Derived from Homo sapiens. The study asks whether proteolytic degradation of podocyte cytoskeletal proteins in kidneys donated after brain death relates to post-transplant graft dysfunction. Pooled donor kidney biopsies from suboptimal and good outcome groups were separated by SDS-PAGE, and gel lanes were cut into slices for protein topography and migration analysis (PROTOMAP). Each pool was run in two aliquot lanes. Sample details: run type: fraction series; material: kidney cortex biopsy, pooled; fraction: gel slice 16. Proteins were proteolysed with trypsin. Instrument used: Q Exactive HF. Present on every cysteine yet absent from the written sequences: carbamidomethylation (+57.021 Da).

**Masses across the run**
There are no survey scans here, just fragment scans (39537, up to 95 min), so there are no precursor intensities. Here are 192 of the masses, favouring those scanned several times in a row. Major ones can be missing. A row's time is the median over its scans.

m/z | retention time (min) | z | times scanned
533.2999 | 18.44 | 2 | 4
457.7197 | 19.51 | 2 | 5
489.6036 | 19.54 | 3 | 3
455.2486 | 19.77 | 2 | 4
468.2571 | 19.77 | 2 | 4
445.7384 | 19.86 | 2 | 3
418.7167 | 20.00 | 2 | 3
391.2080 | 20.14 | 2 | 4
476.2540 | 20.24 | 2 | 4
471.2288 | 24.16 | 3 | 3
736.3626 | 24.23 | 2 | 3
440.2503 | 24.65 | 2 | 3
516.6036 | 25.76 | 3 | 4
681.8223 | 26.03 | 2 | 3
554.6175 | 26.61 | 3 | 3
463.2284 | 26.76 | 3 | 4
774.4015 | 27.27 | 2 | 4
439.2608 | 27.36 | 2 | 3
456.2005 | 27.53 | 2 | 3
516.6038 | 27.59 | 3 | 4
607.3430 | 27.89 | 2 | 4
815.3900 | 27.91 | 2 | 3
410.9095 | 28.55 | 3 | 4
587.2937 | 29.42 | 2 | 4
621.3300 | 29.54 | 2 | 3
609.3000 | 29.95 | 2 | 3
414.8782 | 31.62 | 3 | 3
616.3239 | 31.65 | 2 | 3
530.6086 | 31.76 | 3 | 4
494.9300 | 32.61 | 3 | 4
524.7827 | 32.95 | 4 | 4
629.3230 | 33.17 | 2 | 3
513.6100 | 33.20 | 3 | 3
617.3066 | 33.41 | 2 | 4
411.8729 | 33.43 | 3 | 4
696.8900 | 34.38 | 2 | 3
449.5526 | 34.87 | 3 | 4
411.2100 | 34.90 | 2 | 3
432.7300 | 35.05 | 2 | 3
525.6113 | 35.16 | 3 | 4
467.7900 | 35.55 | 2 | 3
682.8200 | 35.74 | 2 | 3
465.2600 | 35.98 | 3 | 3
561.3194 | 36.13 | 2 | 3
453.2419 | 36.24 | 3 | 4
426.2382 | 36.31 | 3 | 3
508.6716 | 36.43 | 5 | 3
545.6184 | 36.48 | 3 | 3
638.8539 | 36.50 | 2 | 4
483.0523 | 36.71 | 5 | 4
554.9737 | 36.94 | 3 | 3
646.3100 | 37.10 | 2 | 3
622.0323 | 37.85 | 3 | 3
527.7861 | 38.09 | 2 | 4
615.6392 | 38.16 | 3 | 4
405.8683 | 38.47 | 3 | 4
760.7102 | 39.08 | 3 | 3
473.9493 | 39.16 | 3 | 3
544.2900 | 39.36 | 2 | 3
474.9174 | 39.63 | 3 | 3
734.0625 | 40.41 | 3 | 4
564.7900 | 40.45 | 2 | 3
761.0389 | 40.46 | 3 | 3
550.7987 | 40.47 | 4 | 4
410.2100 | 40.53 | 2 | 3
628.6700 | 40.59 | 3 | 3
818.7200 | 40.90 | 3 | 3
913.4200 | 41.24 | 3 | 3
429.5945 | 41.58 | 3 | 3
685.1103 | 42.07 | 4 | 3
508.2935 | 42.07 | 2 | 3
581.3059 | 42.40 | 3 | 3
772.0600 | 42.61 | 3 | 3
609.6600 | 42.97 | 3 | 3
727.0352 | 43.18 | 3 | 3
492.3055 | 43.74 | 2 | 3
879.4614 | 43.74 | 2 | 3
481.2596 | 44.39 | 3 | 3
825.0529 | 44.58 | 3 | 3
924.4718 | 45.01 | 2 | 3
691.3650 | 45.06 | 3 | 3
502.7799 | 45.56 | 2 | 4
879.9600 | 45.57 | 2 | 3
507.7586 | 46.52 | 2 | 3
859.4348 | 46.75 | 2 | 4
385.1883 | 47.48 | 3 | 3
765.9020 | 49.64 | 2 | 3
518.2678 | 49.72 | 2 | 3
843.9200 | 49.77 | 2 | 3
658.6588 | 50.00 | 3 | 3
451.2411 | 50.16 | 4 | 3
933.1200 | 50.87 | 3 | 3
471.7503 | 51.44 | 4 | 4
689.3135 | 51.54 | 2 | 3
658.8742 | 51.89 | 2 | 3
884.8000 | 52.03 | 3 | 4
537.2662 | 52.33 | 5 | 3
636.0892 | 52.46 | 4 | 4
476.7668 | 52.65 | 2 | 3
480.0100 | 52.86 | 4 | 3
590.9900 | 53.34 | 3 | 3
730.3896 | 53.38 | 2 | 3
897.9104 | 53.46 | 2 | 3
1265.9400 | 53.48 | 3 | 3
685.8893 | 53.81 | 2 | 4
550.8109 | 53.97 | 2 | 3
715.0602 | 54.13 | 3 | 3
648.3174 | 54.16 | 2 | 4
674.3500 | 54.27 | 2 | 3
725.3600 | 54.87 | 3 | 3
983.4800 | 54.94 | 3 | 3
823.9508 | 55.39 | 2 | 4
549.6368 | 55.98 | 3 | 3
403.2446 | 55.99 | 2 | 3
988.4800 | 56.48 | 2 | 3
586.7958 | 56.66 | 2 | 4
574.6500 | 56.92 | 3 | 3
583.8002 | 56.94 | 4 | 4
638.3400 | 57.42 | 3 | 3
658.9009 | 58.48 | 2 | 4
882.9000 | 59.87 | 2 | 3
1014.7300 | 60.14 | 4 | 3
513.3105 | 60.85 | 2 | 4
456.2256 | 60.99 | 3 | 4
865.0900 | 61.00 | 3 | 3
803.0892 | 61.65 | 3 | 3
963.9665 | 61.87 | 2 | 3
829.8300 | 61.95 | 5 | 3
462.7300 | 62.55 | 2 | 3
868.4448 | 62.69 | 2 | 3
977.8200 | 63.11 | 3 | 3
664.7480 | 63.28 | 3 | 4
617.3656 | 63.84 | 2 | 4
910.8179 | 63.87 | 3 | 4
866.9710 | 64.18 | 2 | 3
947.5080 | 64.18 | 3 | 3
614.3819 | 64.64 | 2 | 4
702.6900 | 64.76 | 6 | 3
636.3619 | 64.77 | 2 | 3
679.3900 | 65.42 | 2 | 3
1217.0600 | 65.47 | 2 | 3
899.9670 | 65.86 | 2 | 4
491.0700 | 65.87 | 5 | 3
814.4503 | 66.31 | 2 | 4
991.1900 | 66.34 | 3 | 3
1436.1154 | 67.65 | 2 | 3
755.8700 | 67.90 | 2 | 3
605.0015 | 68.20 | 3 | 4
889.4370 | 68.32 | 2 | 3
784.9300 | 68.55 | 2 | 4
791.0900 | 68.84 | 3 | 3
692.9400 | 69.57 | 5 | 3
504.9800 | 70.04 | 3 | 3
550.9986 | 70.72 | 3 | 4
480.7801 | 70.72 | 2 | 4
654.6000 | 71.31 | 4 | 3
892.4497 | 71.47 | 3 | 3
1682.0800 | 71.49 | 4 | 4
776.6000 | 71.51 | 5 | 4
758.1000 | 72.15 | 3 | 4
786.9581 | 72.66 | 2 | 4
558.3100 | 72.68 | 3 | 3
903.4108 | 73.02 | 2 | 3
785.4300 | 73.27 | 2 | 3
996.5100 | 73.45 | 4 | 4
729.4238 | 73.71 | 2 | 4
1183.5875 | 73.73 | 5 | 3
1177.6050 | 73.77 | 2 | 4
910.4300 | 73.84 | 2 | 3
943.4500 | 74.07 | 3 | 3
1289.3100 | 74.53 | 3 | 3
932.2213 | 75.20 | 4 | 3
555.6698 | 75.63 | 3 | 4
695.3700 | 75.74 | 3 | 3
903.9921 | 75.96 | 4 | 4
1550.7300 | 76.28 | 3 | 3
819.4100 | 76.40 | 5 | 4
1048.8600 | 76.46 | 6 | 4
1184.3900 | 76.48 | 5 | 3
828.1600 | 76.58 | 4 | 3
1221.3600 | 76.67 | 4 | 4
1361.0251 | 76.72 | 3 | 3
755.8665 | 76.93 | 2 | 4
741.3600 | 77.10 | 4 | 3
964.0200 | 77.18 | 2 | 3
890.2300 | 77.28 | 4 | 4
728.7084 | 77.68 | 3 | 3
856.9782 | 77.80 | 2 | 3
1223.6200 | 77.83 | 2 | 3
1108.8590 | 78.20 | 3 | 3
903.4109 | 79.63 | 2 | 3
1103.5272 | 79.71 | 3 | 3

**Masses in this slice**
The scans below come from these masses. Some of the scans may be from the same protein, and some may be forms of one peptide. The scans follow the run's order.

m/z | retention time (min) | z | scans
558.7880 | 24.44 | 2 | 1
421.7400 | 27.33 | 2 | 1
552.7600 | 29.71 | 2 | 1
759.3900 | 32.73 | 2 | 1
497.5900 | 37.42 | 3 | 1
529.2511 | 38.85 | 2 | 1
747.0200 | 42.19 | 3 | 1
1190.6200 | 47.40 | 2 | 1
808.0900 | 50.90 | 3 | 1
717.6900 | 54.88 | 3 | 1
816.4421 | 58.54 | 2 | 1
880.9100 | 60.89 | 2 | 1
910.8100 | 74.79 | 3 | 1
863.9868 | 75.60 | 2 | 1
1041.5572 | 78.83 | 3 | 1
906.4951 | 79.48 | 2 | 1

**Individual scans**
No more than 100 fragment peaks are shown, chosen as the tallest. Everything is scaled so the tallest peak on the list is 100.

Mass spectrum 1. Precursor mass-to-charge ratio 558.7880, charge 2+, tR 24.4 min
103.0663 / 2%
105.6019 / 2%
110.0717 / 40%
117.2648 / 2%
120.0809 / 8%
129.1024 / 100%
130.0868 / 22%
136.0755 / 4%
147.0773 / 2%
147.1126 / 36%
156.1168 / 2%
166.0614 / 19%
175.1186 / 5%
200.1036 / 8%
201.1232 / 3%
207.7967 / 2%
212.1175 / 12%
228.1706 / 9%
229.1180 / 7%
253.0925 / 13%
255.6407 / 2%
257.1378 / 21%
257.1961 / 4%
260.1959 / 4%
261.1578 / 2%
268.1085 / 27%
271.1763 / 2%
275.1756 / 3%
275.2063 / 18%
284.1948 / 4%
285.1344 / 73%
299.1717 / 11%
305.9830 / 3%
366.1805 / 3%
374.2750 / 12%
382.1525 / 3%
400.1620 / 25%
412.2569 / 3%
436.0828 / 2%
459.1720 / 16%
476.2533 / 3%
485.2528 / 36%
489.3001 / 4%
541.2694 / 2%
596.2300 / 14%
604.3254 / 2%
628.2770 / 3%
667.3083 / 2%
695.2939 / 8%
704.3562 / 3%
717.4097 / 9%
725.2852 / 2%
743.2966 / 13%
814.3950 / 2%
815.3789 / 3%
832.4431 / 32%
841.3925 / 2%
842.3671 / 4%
Assignments:
- imm(H), 110.0717
- imm(F), 120.0809
- y1-H2O, 129.1024
- y1-NH3, 130.0868
- y1, 147.1126
- internal DI-CO, 201.1232
- internal VK, 228.1706
- internal DI, 229.1180
- internal HD, 253.0925
- a2, 257.1378
- y2-H2O, 257.1961
- y2, 275.2063
- b2, 285.1344
- y3, 374.2750
- b3-H2O, 382.1525
- b3, 400.1620
- internal DIDD, 459.1720
- y8-H2O++, 476.2533
- y8++, 485.2528
- y4, 489.3001
- y5, 604.3254
- b5, 628.2770
- y6, 717.4097
- b6-H2O, 725.2852
- b6, 743.2966
- y7, 832.4431
- b7, 842.3671
Candidate sequences: {"FHDIDDVKK": "99%"}
Protein: Inorganic pyrophosphatase 2, mitochondrial (PPA2, Q9H2U2)

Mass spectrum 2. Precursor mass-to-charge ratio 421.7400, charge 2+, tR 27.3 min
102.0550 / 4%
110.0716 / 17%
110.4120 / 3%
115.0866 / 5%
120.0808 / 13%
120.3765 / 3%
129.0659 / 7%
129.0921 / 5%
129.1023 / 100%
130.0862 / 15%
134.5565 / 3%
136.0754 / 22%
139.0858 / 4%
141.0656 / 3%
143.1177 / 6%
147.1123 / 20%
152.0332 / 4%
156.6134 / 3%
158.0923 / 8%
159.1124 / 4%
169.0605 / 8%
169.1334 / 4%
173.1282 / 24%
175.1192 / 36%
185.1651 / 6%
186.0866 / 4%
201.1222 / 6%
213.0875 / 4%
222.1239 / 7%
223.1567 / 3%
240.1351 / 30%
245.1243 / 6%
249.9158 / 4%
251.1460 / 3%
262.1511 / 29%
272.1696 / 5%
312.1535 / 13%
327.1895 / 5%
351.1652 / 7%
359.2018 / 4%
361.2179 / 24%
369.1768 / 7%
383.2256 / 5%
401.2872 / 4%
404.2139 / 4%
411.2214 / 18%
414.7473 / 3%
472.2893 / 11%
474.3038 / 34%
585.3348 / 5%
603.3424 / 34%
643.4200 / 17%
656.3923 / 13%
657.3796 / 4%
Assignments:
- imm(E), 102.0550
- y1-NH3, 158.0923
- y1, 175.1192
- b2-H2O, 222.1239
- b2, 240.1351
- y2-NH3, 245.1243
- y2, 262.1511
- b3-H2O, 351.1652
- y3, 361.2179
- b3, 369.1768
- y4, 474.3038
- y5-H2O, 585.3348
- y5, 603.3424
Candidate sequences: {"[Gln->pyro-Glu]-QKELVSR": "99%"}
Protein: Aquaporin-3 (AQP3, Q92482)

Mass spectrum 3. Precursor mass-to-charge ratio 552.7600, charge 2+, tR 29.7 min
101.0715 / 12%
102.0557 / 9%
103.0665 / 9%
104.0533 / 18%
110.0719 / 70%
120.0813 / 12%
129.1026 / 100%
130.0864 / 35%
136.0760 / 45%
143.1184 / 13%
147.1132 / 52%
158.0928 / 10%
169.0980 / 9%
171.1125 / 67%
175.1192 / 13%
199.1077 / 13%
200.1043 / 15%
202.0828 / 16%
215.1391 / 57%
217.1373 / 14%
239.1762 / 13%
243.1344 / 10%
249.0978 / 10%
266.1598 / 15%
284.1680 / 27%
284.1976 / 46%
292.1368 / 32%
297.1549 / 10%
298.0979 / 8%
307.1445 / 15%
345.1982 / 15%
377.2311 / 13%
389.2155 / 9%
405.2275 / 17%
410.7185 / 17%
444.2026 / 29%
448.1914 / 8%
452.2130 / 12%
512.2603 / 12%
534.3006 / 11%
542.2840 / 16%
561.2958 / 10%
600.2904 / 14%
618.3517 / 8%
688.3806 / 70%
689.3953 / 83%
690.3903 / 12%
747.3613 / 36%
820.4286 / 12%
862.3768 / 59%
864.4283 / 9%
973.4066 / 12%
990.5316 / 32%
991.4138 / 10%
Assignments:
- imm(E), 102.0557
- imm(H), 110.0719
- imm(F), 120.0813
- y1-H2O, 129.1026
- y1-NH3, 130.0864
- y1, 147.1132
- a2, 215.1391
- b2, 243.1344
- y5-NH3++, 292.1368
- y2, 307.1445
- y3, 444.2026
- y5, 600.2904
- y6, 747.3613
- y7, 862.3768
- y8-H2O, 973.4066
Candidate sequences: {"IEDFGVHCK": "99%"}
Protein: COP9 signalosome complex subunit 5 (COPS5, Q92905)

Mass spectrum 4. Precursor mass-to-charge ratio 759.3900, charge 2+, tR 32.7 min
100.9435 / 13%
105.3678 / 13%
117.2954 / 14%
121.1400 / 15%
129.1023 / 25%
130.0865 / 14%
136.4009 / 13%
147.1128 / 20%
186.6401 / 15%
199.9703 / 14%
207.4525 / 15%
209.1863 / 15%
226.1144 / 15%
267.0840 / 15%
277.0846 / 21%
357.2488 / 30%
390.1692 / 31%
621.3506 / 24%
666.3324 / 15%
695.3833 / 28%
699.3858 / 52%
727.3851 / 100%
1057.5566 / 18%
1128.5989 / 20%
Assignments:
- y1-H2O, 129.1023
- y1-NH3, 130.0865
- y1, 147.1128
- b2, 277.0846
- y3, 357.2488
- b3, 390.1692
- y11++, 621.3506
- y6, 699.3858
- precursor-CH4SO++, 727.3851
- y10, 1128.5989
Candidate sequences: {"M[Oxidation]EIATKEPMNPIK": "99%"}
Protein: Inorganic pyrophosphatase 2, mitochondrial (PPA2, Q9H2U2)

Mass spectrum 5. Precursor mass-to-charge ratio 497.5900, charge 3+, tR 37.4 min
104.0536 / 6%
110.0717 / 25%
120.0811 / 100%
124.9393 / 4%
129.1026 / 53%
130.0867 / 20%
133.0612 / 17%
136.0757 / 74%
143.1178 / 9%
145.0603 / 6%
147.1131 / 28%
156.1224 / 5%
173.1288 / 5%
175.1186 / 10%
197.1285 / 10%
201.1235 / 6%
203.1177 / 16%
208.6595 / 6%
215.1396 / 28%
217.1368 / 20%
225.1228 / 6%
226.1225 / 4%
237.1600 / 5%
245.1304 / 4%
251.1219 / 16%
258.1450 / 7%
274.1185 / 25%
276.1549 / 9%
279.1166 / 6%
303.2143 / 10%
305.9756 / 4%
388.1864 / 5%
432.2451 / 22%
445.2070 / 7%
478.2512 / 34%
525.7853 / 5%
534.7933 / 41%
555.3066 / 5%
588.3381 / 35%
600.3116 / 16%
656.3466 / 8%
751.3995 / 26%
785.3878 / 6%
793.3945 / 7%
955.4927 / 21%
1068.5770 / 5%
Assignments:
- imm(M), 104.0536
- imm(H), 110.0717
- imm(F), 120.0811
- y1-H2O, 129.1026
- y1-NH3, 130.0867
- b2, 145.0603
- y1, 147.1131
- internal ML-CO, 217.1368
- internal ML, 245.1304
- internal FM-CO, 251.1219
- b3-H2O, 274.1185
- internal FM, 279.1166
- y2, 303.2143
- y8++, 478.2512
- y9-H2O++, 525.7853
- y9++, 534.7933
- y10++, 600.3116
- y5, 656.3466
- y6, 785.3878
- y8, 955.4927
- y9, 1068.5770
Candidate sequences: {"GSFMLGLETHDRK": "90%"}
Protein: COP9 signalosome complex subunit 5 (COPS5, Q92905)

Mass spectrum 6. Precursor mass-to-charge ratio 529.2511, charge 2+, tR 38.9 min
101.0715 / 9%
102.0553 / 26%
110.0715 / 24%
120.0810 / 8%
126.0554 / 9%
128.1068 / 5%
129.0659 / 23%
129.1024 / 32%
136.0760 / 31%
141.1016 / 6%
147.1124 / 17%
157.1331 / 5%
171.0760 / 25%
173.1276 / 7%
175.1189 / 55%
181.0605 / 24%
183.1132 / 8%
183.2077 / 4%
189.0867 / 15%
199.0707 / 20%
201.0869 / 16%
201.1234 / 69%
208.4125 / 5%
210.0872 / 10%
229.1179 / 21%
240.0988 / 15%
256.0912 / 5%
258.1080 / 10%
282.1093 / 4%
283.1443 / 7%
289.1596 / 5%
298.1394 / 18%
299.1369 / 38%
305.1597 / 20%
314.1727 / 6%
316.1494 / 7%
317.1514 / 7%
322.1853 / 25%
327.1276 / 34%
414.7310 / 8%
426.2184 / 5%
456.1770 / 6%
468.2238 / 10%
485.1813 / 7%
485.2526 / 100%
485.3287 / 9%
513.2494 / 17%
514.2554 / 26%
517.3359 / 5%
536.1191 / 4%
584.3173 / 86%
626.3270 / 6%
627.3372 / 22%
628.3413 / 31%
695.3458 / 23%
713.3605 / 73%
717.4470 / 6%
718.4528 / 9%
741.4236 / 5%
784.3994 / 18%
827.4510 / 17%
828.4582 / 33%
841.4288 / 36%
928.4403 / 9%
Assignments:
- internal GA-CO, 101.0715
- a1, 102.0553
- imm(F), 120.0810
- internal GA, 129.0659
- imm(Y), 136.0760
- y1, 175.1189
- a2, 189.0867
- b2-H2O, 199.0707
- internal AE, 201.0869
- internal GAE-H2O, 240.0988
- b3-H2O, 256.0912
- internal GAE, 258.1080
- y2-NH3, 305.1597
- y2, 322.1853
- b4-H2O, 327.1276
- b5-H2O, 456.1770
- y3-NH3, 468.2238
- y3, 485.2526
- y4, 584.3173
- y5-H2O, 695.3458
- y5, 713.3605
- y6, 784.3994
- y7, 841.4288
- y8, 928.4403
Candidate sequences: {"ESGAEVYFR": "99%"}
Protein: Renalase (RNLS, Q5VYX0)
Probably co-isolated: DLSLLSHGGR/2 at m/z 527.79, with b2 229.1179, y3 289.1596, b3 316.1494, y4 426.2184, y5 513.2494

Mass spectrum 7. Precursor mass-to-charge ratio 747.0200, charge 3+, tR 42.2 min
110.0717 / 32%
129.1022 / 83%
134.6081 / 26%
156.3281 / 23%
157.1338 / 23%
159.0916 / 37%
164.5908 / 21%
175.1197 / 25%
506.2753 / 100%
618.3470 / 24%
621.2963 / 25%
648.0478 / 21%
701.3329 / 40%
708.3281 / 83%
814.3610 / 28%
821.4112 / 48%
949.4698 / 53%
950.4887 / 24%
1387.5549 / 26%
Assignments:
- y1, 175.1197
- y4, 506.2753
- y5, 621.2963
- b7, 701.3329
- y6, 708.3281
- y7, 821.4112
- y8, 949.4698
Candidate sequences: {"KCNGGAINCTNVQISDSPFR picked at isotope +1": "85%"}
Protein: Inorganic pyrophosphatase 2, mitochondrial (PPA2, Q9H2U2)

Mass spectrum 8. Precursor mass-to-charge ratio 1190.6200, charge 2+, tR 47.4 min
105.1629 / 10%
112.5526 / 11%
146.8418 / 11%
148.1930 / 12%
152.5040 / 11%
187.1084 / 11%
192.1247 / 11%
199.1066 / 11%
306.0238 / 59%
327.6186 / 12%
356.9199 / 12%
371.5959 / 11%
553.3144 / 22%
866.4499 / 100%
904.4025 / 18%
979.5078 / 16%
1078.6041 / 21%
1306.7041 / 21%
Assignments:
- internal PT, 199.1066
- y4, 553.3144
- y7, 866.4499
- b10, 904.4025
- y8, 979.5078
- y9, 1078.6041
- y11, 1306.7041
Candidate sequences: {"AGGMATTGKEAVLDVIPTDIHQR": "60%"}
Protein: Fructose-1,6-bisphosphatase 1 (FBP1, P09467), if the peptide is right

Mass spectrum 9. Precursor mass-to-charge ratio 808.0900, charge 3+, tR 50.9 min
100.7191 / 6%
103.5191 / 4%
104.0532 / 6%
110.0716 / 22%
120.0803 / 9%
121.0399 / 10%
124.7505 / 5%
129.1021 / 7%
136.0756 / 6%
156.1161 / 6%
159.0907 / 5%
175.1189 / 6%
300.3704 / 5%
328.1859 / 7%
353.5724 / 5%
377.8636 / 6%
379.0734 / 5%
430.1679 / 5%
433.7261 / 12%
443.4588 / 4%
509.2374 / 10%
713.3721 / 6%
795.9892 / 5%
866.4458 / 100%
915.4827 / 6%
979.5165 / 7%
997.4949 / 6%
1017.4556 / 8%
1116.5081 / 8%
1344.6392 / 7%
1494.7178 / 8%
Assignments:
- imm(M), 104.0532
- imm(H), 110.0716
- y1, 175.1189
- internal VLD, 328.1859
- b5, 430.1679
- y7++, 433.7261
- b11++, 509.2374
- y7, 866.4458
- y8, 979.5165
- b11, 1017.4556
- b14, 1344.6392
Candidate sequences: {"[Delta:H(2)C(2)]-AGGM[Oxidation]ATTGKEAVLDVIPTDIHQR": "30%"}
Protein: Fructose-1,6-bisphosphatase 1 (FBP1, P09467), if the peptide is right

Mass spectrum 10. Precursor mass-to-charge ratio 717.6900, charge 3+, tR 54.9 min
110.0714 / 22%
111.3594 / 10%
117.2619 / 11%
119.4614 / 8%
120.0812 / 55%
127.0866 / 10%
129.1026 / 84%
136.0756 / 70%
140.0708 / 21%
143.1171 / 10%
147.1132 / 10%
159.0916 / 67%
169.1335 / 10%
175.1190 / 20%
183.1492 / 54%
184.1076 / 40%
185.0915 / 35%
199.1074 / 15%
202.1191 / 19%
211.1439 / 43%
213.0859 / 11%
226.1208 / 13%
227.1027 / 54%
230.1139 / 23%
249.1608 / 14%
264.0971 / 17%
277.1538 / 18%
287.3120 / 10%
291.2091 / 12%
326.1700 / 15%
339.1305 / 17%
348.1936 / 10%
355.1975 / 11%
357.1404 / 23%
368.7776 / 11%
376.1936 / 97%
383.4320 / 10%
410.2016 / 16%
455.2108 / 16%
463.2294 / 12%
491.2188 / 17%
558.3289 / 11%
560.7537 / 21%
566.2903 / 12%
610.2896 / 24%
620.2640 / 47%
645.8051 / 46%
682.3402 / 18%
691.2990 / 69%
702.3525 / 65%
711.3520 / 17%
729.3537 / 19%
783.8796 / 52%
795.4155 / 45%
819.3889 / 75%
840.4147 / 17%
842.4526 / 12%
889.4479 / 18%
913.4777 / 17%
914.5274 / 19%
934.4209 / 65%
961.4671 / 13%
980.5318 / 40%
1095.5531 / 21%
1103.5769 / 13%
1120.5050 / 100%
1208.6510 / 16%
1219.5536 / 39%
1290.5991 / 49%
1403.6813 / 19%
Assignments:
- imm(Y), 136.0756
- imm(W), 159.0916
- y1, 175.1190
- internal PL-CO, 183.1492
- a2, 202.1191
- internal PL, 211.1439
- b2-NH3, 213.0859
- b2, 230.1139
- internal LY-CO, 249.1608
- internal LY, 277.1538
- internal YLA, 348.1936
- internal SGPL, 355.1975
- b4-NH3, 357.1404
- y4, 376.1936
- y8++, 410.2016
- y5, 491.2188
- internal PLYLA, 558.3289
- y10++, 560.7537
- b6-H2O, 566.2903
- y11++, 610.2896
- y6, 620.2640
- y12++, 645.8051
- y7, 691.2990
- y13++, 702.3525
- precursor-H2O+++, 711.3520
- b7-H2O, 729.3537
- y14++, 783.8796
- y8, 819.3889
- y15++, 840.4147
- b8-H2O, 842.4526
- b9-H2O, 913.4777
- y9, 934.4209
- y10, 1120.5050
- y11, 1219.5536
- y12, 1290.5991
- y13, 1403.6813
Candidate sequences: {"QTSGPLYLAVWDKAEDSGGR picked at isotope +1": "99%"}
Protein: Renalase (RNLS, Q5VYX0)

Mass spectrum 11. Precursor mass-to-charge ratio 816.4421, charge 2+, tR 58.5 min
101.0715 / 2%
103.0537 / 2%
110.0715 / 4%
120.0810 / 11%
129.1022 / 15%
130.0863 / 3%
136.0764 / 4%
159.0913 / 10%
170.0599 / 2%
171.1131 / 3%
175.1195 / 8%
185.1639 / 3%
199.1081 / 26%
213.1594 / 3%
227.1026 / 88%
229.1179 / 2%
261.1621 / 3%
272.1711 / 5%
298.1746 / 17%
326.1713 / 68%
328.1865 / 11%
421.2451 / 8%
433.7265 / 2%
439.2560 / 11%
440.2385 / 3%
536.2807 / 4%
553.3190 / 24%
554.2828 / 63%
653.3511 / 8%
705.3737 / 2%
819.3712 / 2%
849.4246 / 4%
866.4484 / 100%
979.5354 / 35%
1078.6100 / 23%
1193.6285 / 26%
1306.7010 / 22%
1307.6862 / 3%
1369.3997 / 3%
Assignments:
- imm(Q), 101.0715
- imm(H), 110.0715
- internal AV, 171.1131
- y1, 175.1195
- internal VL-CO, 185.1639
- a2, 199.1081
- internal VL, 213.1594
- b2, 227.1026
- internal LD, 229.1179
- a3, 298.1746
- b3, 326.1713
- internal VLD, 328.1865
- b4-H2O, 421.2451
- y7++, 433.7265
- b4, 439.2560
- y3, 440.2385
- y4, 553.3190
- b5, 554.2828
- b6, 653.3511
- y7-NH3, 849.4246
- y7, 866.4484
- y8, 979.5354
- y9, 1078.6100
- y10, 1193.6285
- y11, 1306.7010
Candidate sequences: {"[Delta:H(2)C(2)]-EAVLDVIPTDIHQR": "90%"}
Protein: Fructose-1,6-bisphosphatase 1 (FBP1, P09467)

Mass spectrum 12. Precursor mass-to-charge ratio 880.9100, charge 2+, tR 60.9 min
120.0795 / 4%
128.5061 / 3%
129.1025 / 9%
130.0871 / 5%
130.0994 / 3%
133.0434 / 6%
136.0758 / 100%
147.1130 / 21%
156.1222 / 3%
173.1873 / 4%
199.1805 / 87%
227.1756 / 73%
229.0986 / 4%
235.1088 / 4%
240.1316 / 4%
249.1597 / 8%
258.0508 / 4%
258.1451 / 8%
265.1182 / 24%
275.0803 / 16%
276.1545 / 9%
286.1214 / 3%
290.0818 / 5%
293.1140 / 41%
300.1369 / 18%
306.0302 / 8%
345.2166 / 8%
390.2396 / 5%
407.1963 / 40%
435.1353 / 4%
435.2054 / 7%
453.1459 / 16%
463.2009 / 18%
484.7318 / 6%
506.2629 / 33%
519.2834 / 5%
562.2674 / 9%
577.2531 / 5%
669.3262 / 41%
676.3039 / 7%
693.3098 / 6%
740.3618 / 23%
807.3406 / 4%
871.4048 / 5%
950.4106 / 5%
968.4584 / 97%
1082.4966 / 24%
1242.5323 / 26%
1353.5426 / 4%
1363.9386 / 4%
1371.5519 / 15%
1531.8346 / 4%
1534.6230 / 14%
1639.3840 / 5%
Assignments:
- y1-H2O, 129.1025
- y1-NH3, 130.0871
- imm(C(cam)), 133.0434
- imm(Y), 136.0758
- y1, 147.1130
- a2, 199.1805
- b2, 227.1756
- internal PM, 229.0986
- internal AY, 235.1088
- y2-H2O, 258.1451
- internal YE-CO, 265.1182
- internal CN, 275.0803
- y2, 276.1545
- internal EC, 290.0818
- internal YE, 293.1140
- internal PMA, 300.1369
- b3, 390.2396
- y3, 407.1963
- internal YEC-H2O, 435.1353
- internal YEC, 453.1459
- internal PMAY, 463.2009
- y8++, 484.7318
- y4, 506.2629
- b4, 519.2834
- internal PMAYV, 562.2674
- y5, 669.3262
- internal PMAYVM, 693.3098
- y6, 740.3618
- y7, 871.4048
- y8, 968.4584
- y9, 1082.4966
- y10, 1242.5323
- y12, 1534.6230
Candidate sequences: {"LLYECNPMAYVMEK": "99%"}
Protein: Fructose-1,6-bisphosphatase 1 (FBP1, P09467)

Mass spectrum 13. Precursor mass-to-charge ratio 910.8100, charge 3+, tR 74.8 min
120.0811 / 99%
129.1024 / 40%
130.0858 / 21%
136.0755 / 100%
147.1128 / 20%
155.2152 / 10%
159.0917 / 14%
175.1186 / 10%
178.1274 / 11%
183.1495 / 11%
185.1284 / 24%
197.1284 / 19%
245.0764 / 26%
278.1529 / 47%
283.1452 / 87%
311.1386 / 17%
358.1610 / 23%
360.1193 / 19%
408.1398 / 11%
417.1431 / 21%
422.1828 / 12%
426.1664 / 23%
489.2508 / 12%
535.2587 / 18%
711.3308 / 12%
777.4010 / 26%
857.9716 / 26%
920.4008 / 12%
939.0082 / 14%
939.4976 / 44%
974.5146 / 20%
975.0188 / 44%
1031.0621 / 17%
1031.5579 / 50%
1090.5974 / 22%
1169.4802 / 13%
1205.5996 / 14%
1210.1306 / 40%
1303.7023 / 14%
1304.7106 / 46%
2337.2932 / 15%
Assignments:
- imm(F), 120.0811
- y1-H2O, 129.1024
- y1-NH3, 130.0858
- imm(Y), 136.0755
- y1, 147.1128
- internal LA, 185.1284
- internal DE, 245.0764
- y2, 278.1529
- y5++, 283.1452
- b2, 311.1386
- internal DEL, 358.1610
- internal YDE, 408.1398
- b3, 426.1664
- y17++, 939.0082
- y18++, 974.5146
- y18++ isotope, 975.0188
- y19++, 1031.0621
- y19++ isotope, 1031.5579
Candidate sequences: {"FYDELLAYGVLRPLSSPIEGMVMK picked at isotope +2": "90%"}
Protein: Renalase (RNLS, Q5VYX0)

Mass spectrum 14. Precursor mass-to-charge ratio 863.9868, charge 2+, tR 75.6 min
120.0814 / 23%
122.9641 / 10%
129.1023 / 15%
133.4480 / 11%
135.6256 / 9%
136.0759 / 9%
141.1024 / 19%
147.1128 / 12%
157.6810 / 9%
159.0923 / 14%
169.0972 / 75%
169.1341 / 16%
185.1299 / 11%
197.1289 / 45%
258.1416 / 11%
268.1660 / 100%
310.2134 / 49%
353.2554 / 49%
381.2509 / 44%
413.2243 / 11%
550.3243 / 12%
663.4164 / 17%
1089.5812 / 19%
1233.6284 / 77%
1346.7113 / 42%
Assignments:
- imm(F), 120.0814
- y1-H2O, 129.1023
- a2, 141.1024
- y1, 147.1128
- b2, 169.0972
- internal PV-CO, 169.1341
- internal PV, 197.1289
- b3, 268.1660
- internal PVI, 310.2134
- a4, 353.2554
- b4, 381.2509
- y4, 550.3243
- y9, 1089.5812
- y11, 1233.6284
- y12, 1346.7113
Candidate sequences: {"APVILGSPDDVLE[Methyl]FLK": "85%"}
Protein: Fructose-1,6-bisphosphatase 1 (FBP1, P09467)

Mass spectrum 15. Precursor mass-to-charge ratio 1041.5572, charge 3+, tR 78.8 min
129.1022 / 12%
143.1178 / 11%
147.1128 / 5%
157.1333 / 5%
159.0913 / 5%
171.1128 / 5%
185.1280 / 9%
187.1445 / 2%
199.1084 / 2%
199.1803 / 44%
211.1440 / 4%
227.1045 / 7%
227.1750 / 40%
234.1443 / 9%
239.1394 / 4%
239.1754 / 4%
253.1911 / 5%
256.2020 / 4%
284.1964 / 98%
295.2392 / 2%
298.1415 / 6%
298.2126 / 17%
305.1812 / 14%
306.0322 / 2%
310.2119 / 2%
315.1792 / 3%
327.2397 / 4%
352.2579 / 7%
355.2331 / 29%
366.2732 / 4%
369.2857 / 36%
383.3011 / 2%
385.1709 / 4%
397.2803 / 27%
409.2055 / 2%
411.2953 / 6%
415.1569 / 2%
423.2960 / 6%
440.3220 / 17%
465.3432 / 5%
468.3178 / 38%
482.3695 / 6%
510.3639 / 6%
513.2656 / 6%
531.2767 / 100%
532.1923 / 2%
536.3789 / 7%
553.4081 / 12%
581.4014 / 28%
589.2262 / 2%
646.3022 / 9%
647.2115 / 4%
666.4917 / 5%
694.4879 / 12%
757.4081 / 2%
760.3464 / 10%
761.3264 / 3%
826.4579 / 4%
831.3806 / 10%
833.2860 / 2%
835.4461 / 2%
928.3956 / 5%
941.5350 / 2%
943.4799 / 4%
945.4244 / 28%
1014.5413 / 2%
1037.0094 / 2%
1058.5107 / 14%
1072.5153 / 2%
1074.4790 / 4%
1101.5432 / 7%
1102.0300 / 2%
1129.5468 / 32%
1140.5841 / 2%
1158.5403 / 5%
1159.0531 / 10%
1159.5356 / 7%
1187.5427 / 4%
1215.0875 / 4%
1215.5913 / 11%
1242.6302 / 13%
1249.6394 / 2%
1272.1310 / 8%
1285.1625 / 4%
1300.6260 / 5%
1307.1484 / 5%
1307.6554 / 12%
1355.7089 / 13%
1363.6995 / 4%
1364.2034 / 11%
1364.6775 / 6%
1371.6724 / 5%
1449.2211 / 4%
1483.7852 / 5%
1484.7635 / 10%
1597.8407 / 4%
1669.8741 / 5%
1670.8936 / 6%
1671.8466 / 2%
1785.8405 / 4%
Assignments:
- y1-H2O, 129.1022
- internal LG-CO, 143.1178
- y1, 147.1128
- internal LA-CO, 157.1333
- imm(W), 159.0913
- internal LG, 171.1128
- internal LA, 185.1280
- internal PE-CO, 199.1084
- a2, 199.1803
- internal PE, 227.1045
- b2, 227.1750
- y2, 234.1443
- a3, 256.2020
- b3, 284.1964
- internal PEA, 298.1415
- internal ILA, 298.2126
- y3, 305.1812
- internal WK, 315.1792
- internal GILA, 355.2331
- a4, 369.2857
- internal PEAS, 385.1709
- b4, 397.2803
- internal ILAL, 411.2953
- internal NAND, 415.1569
- a5, 482.3695
- b5, 510.3639
- y5-H2O, 513.2656
- y5, 531.2767
- a6, 553.4081
- b6, 581.4014
- y6, 646.3022
- a7, 666.4917
- b7, 694.4879
- y7, 760.3464
- y8, 831.3806
- y15++, 835.4461
- y9-NH3, 928.3956
- y17++, 943.4799
- y9, 945.4244
- y10, 1058.5107
- y11, 1129.5468
- y21++, 1158.5403
- y22++, 1215.0875
- y12, 1242.6302
- y24++, 1307.1484
- y24++ isotope, 1307.6554
- y13, 1355.7089
- y25++, 1363.6995
- y25++ isotope, 1364.2034
- y15, 1669.8741
Candidate sequences: {"ILGILALIDEGETDWKLIAINANDPEASK": "99%"}
Protein: Inorganic pyrophosphatase 2, mitochondrial (PPA2, Q9H2U2)

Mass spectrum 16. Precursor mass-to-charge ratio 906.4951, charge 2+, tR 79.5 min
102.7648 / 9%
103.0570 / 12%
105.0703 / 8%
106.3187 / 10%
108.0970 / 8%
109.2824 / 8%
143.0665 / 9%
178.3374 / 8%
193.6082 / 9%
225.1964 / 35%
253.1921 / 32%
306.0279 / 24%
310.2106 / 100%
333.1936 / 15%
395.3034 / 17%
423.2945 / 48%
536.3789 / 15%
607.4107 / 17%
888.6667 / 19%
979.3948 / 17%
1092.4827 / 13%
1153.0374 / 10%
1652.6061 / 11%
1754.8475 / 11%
Assignments:
- a2, 225.1964
- b2, 253.1921
- b3, 310.2106
- y2, 333.1936
- a4, 395.3034
- b4, 423.2945
- b5, 536.3789
- b6, 607.4107
- y8, 979.3948
- y9, 1092.4827
Candidate sequences: {"[Delta:H(2)C(2)]-ILGILALIDEGETDWK": "90%"}
Protein: Inorganic pyrophosphatase 2, mitochondrial (PPA2, Q9H2U2)

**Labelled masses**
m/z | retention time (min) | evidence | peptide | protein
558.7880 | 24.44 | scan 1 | FHDIDDVKK | PPA2
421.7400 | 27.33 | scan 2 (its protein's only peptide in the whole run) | [Gln->pyro-Glu]-QKELVSR | AQP3 (rests on one peptide)
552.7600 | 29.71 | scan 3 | IEDFGVHCK | COPS5
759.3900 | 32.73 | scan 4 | M[Oxidation]EIATKEPMNPIK | PPA2
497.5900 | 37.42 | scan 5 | GSFMLGLETHDRK | COPS5
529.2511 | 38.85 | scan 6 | ESGAEVYFR | RNLS
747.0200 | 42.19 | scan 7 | KCNGGAINCTNVQISDSPFR picked at isotope +1 | PPA2
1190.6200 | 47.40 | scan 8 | AGGMATTGKEAVLDVIPTDIHQR (uncertain) | FBP1, if the peptide is right
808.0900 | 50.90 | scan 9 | [Delta:H(2)C(2)]-AGGM[Oxidation]ATTGKEAVLDVIPTDIHQR (only a guess) | FBP1, if the peptide is right
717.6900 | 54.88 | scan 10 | QTSGPLYLAVWDKAEDSGGR picked at isotope +1 | RNLS
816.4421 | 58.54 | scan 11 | [Delta:H(2)C(2)]-EAVLDVIPTDIHQR | FBP1
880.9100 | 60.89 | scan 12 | LLYECNPMAYVMEK | FBP1
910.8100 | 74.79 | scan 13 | FYDELLAYGVLRPLSSPIEGMVMK picked at isotope +2 | RNLS
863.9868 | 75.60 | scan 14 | APVILGSPDDVLE[Methyl]FLK | FBP1
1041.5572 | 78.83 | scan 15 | ILGILALIDEGETDWKLIAINANDPEASK | PPA2
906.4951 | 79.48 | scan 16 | [Delta:H(2)C(2)]-ILGILALIDEGETDWK | PPA2

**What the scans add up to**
- Scans 1, 4, 7, 15 and 16: 5 peptides of Inorganic pyrophosphatase 2, mitochondrial (PPA2, Q9H2U2). These scans cover residues 106-118, 188-225 and 282-301 of its 334 residues.
- Scans 3 and 5: 2 peptides of COP9 signalosome complex subunit 5 (COPS5, Q92905). These scans cover residues 211-219 and 283-295 of its 334 residues.
- Scans 6, 10 and 13: 3 peptides of Renalase (RNLS, Q5VYX0). These scans cover residues 23-42, 76-99 and 121-129 of its 342 residues.
- Scans 11, 12 and 14: 3 peptides of Fructose-1,6-bisphosphatase 1 (FBP1, P09467). These scans cover residues 278-291 and 301-330 of its 338 residues. Scans 8 and 9 may belong here too.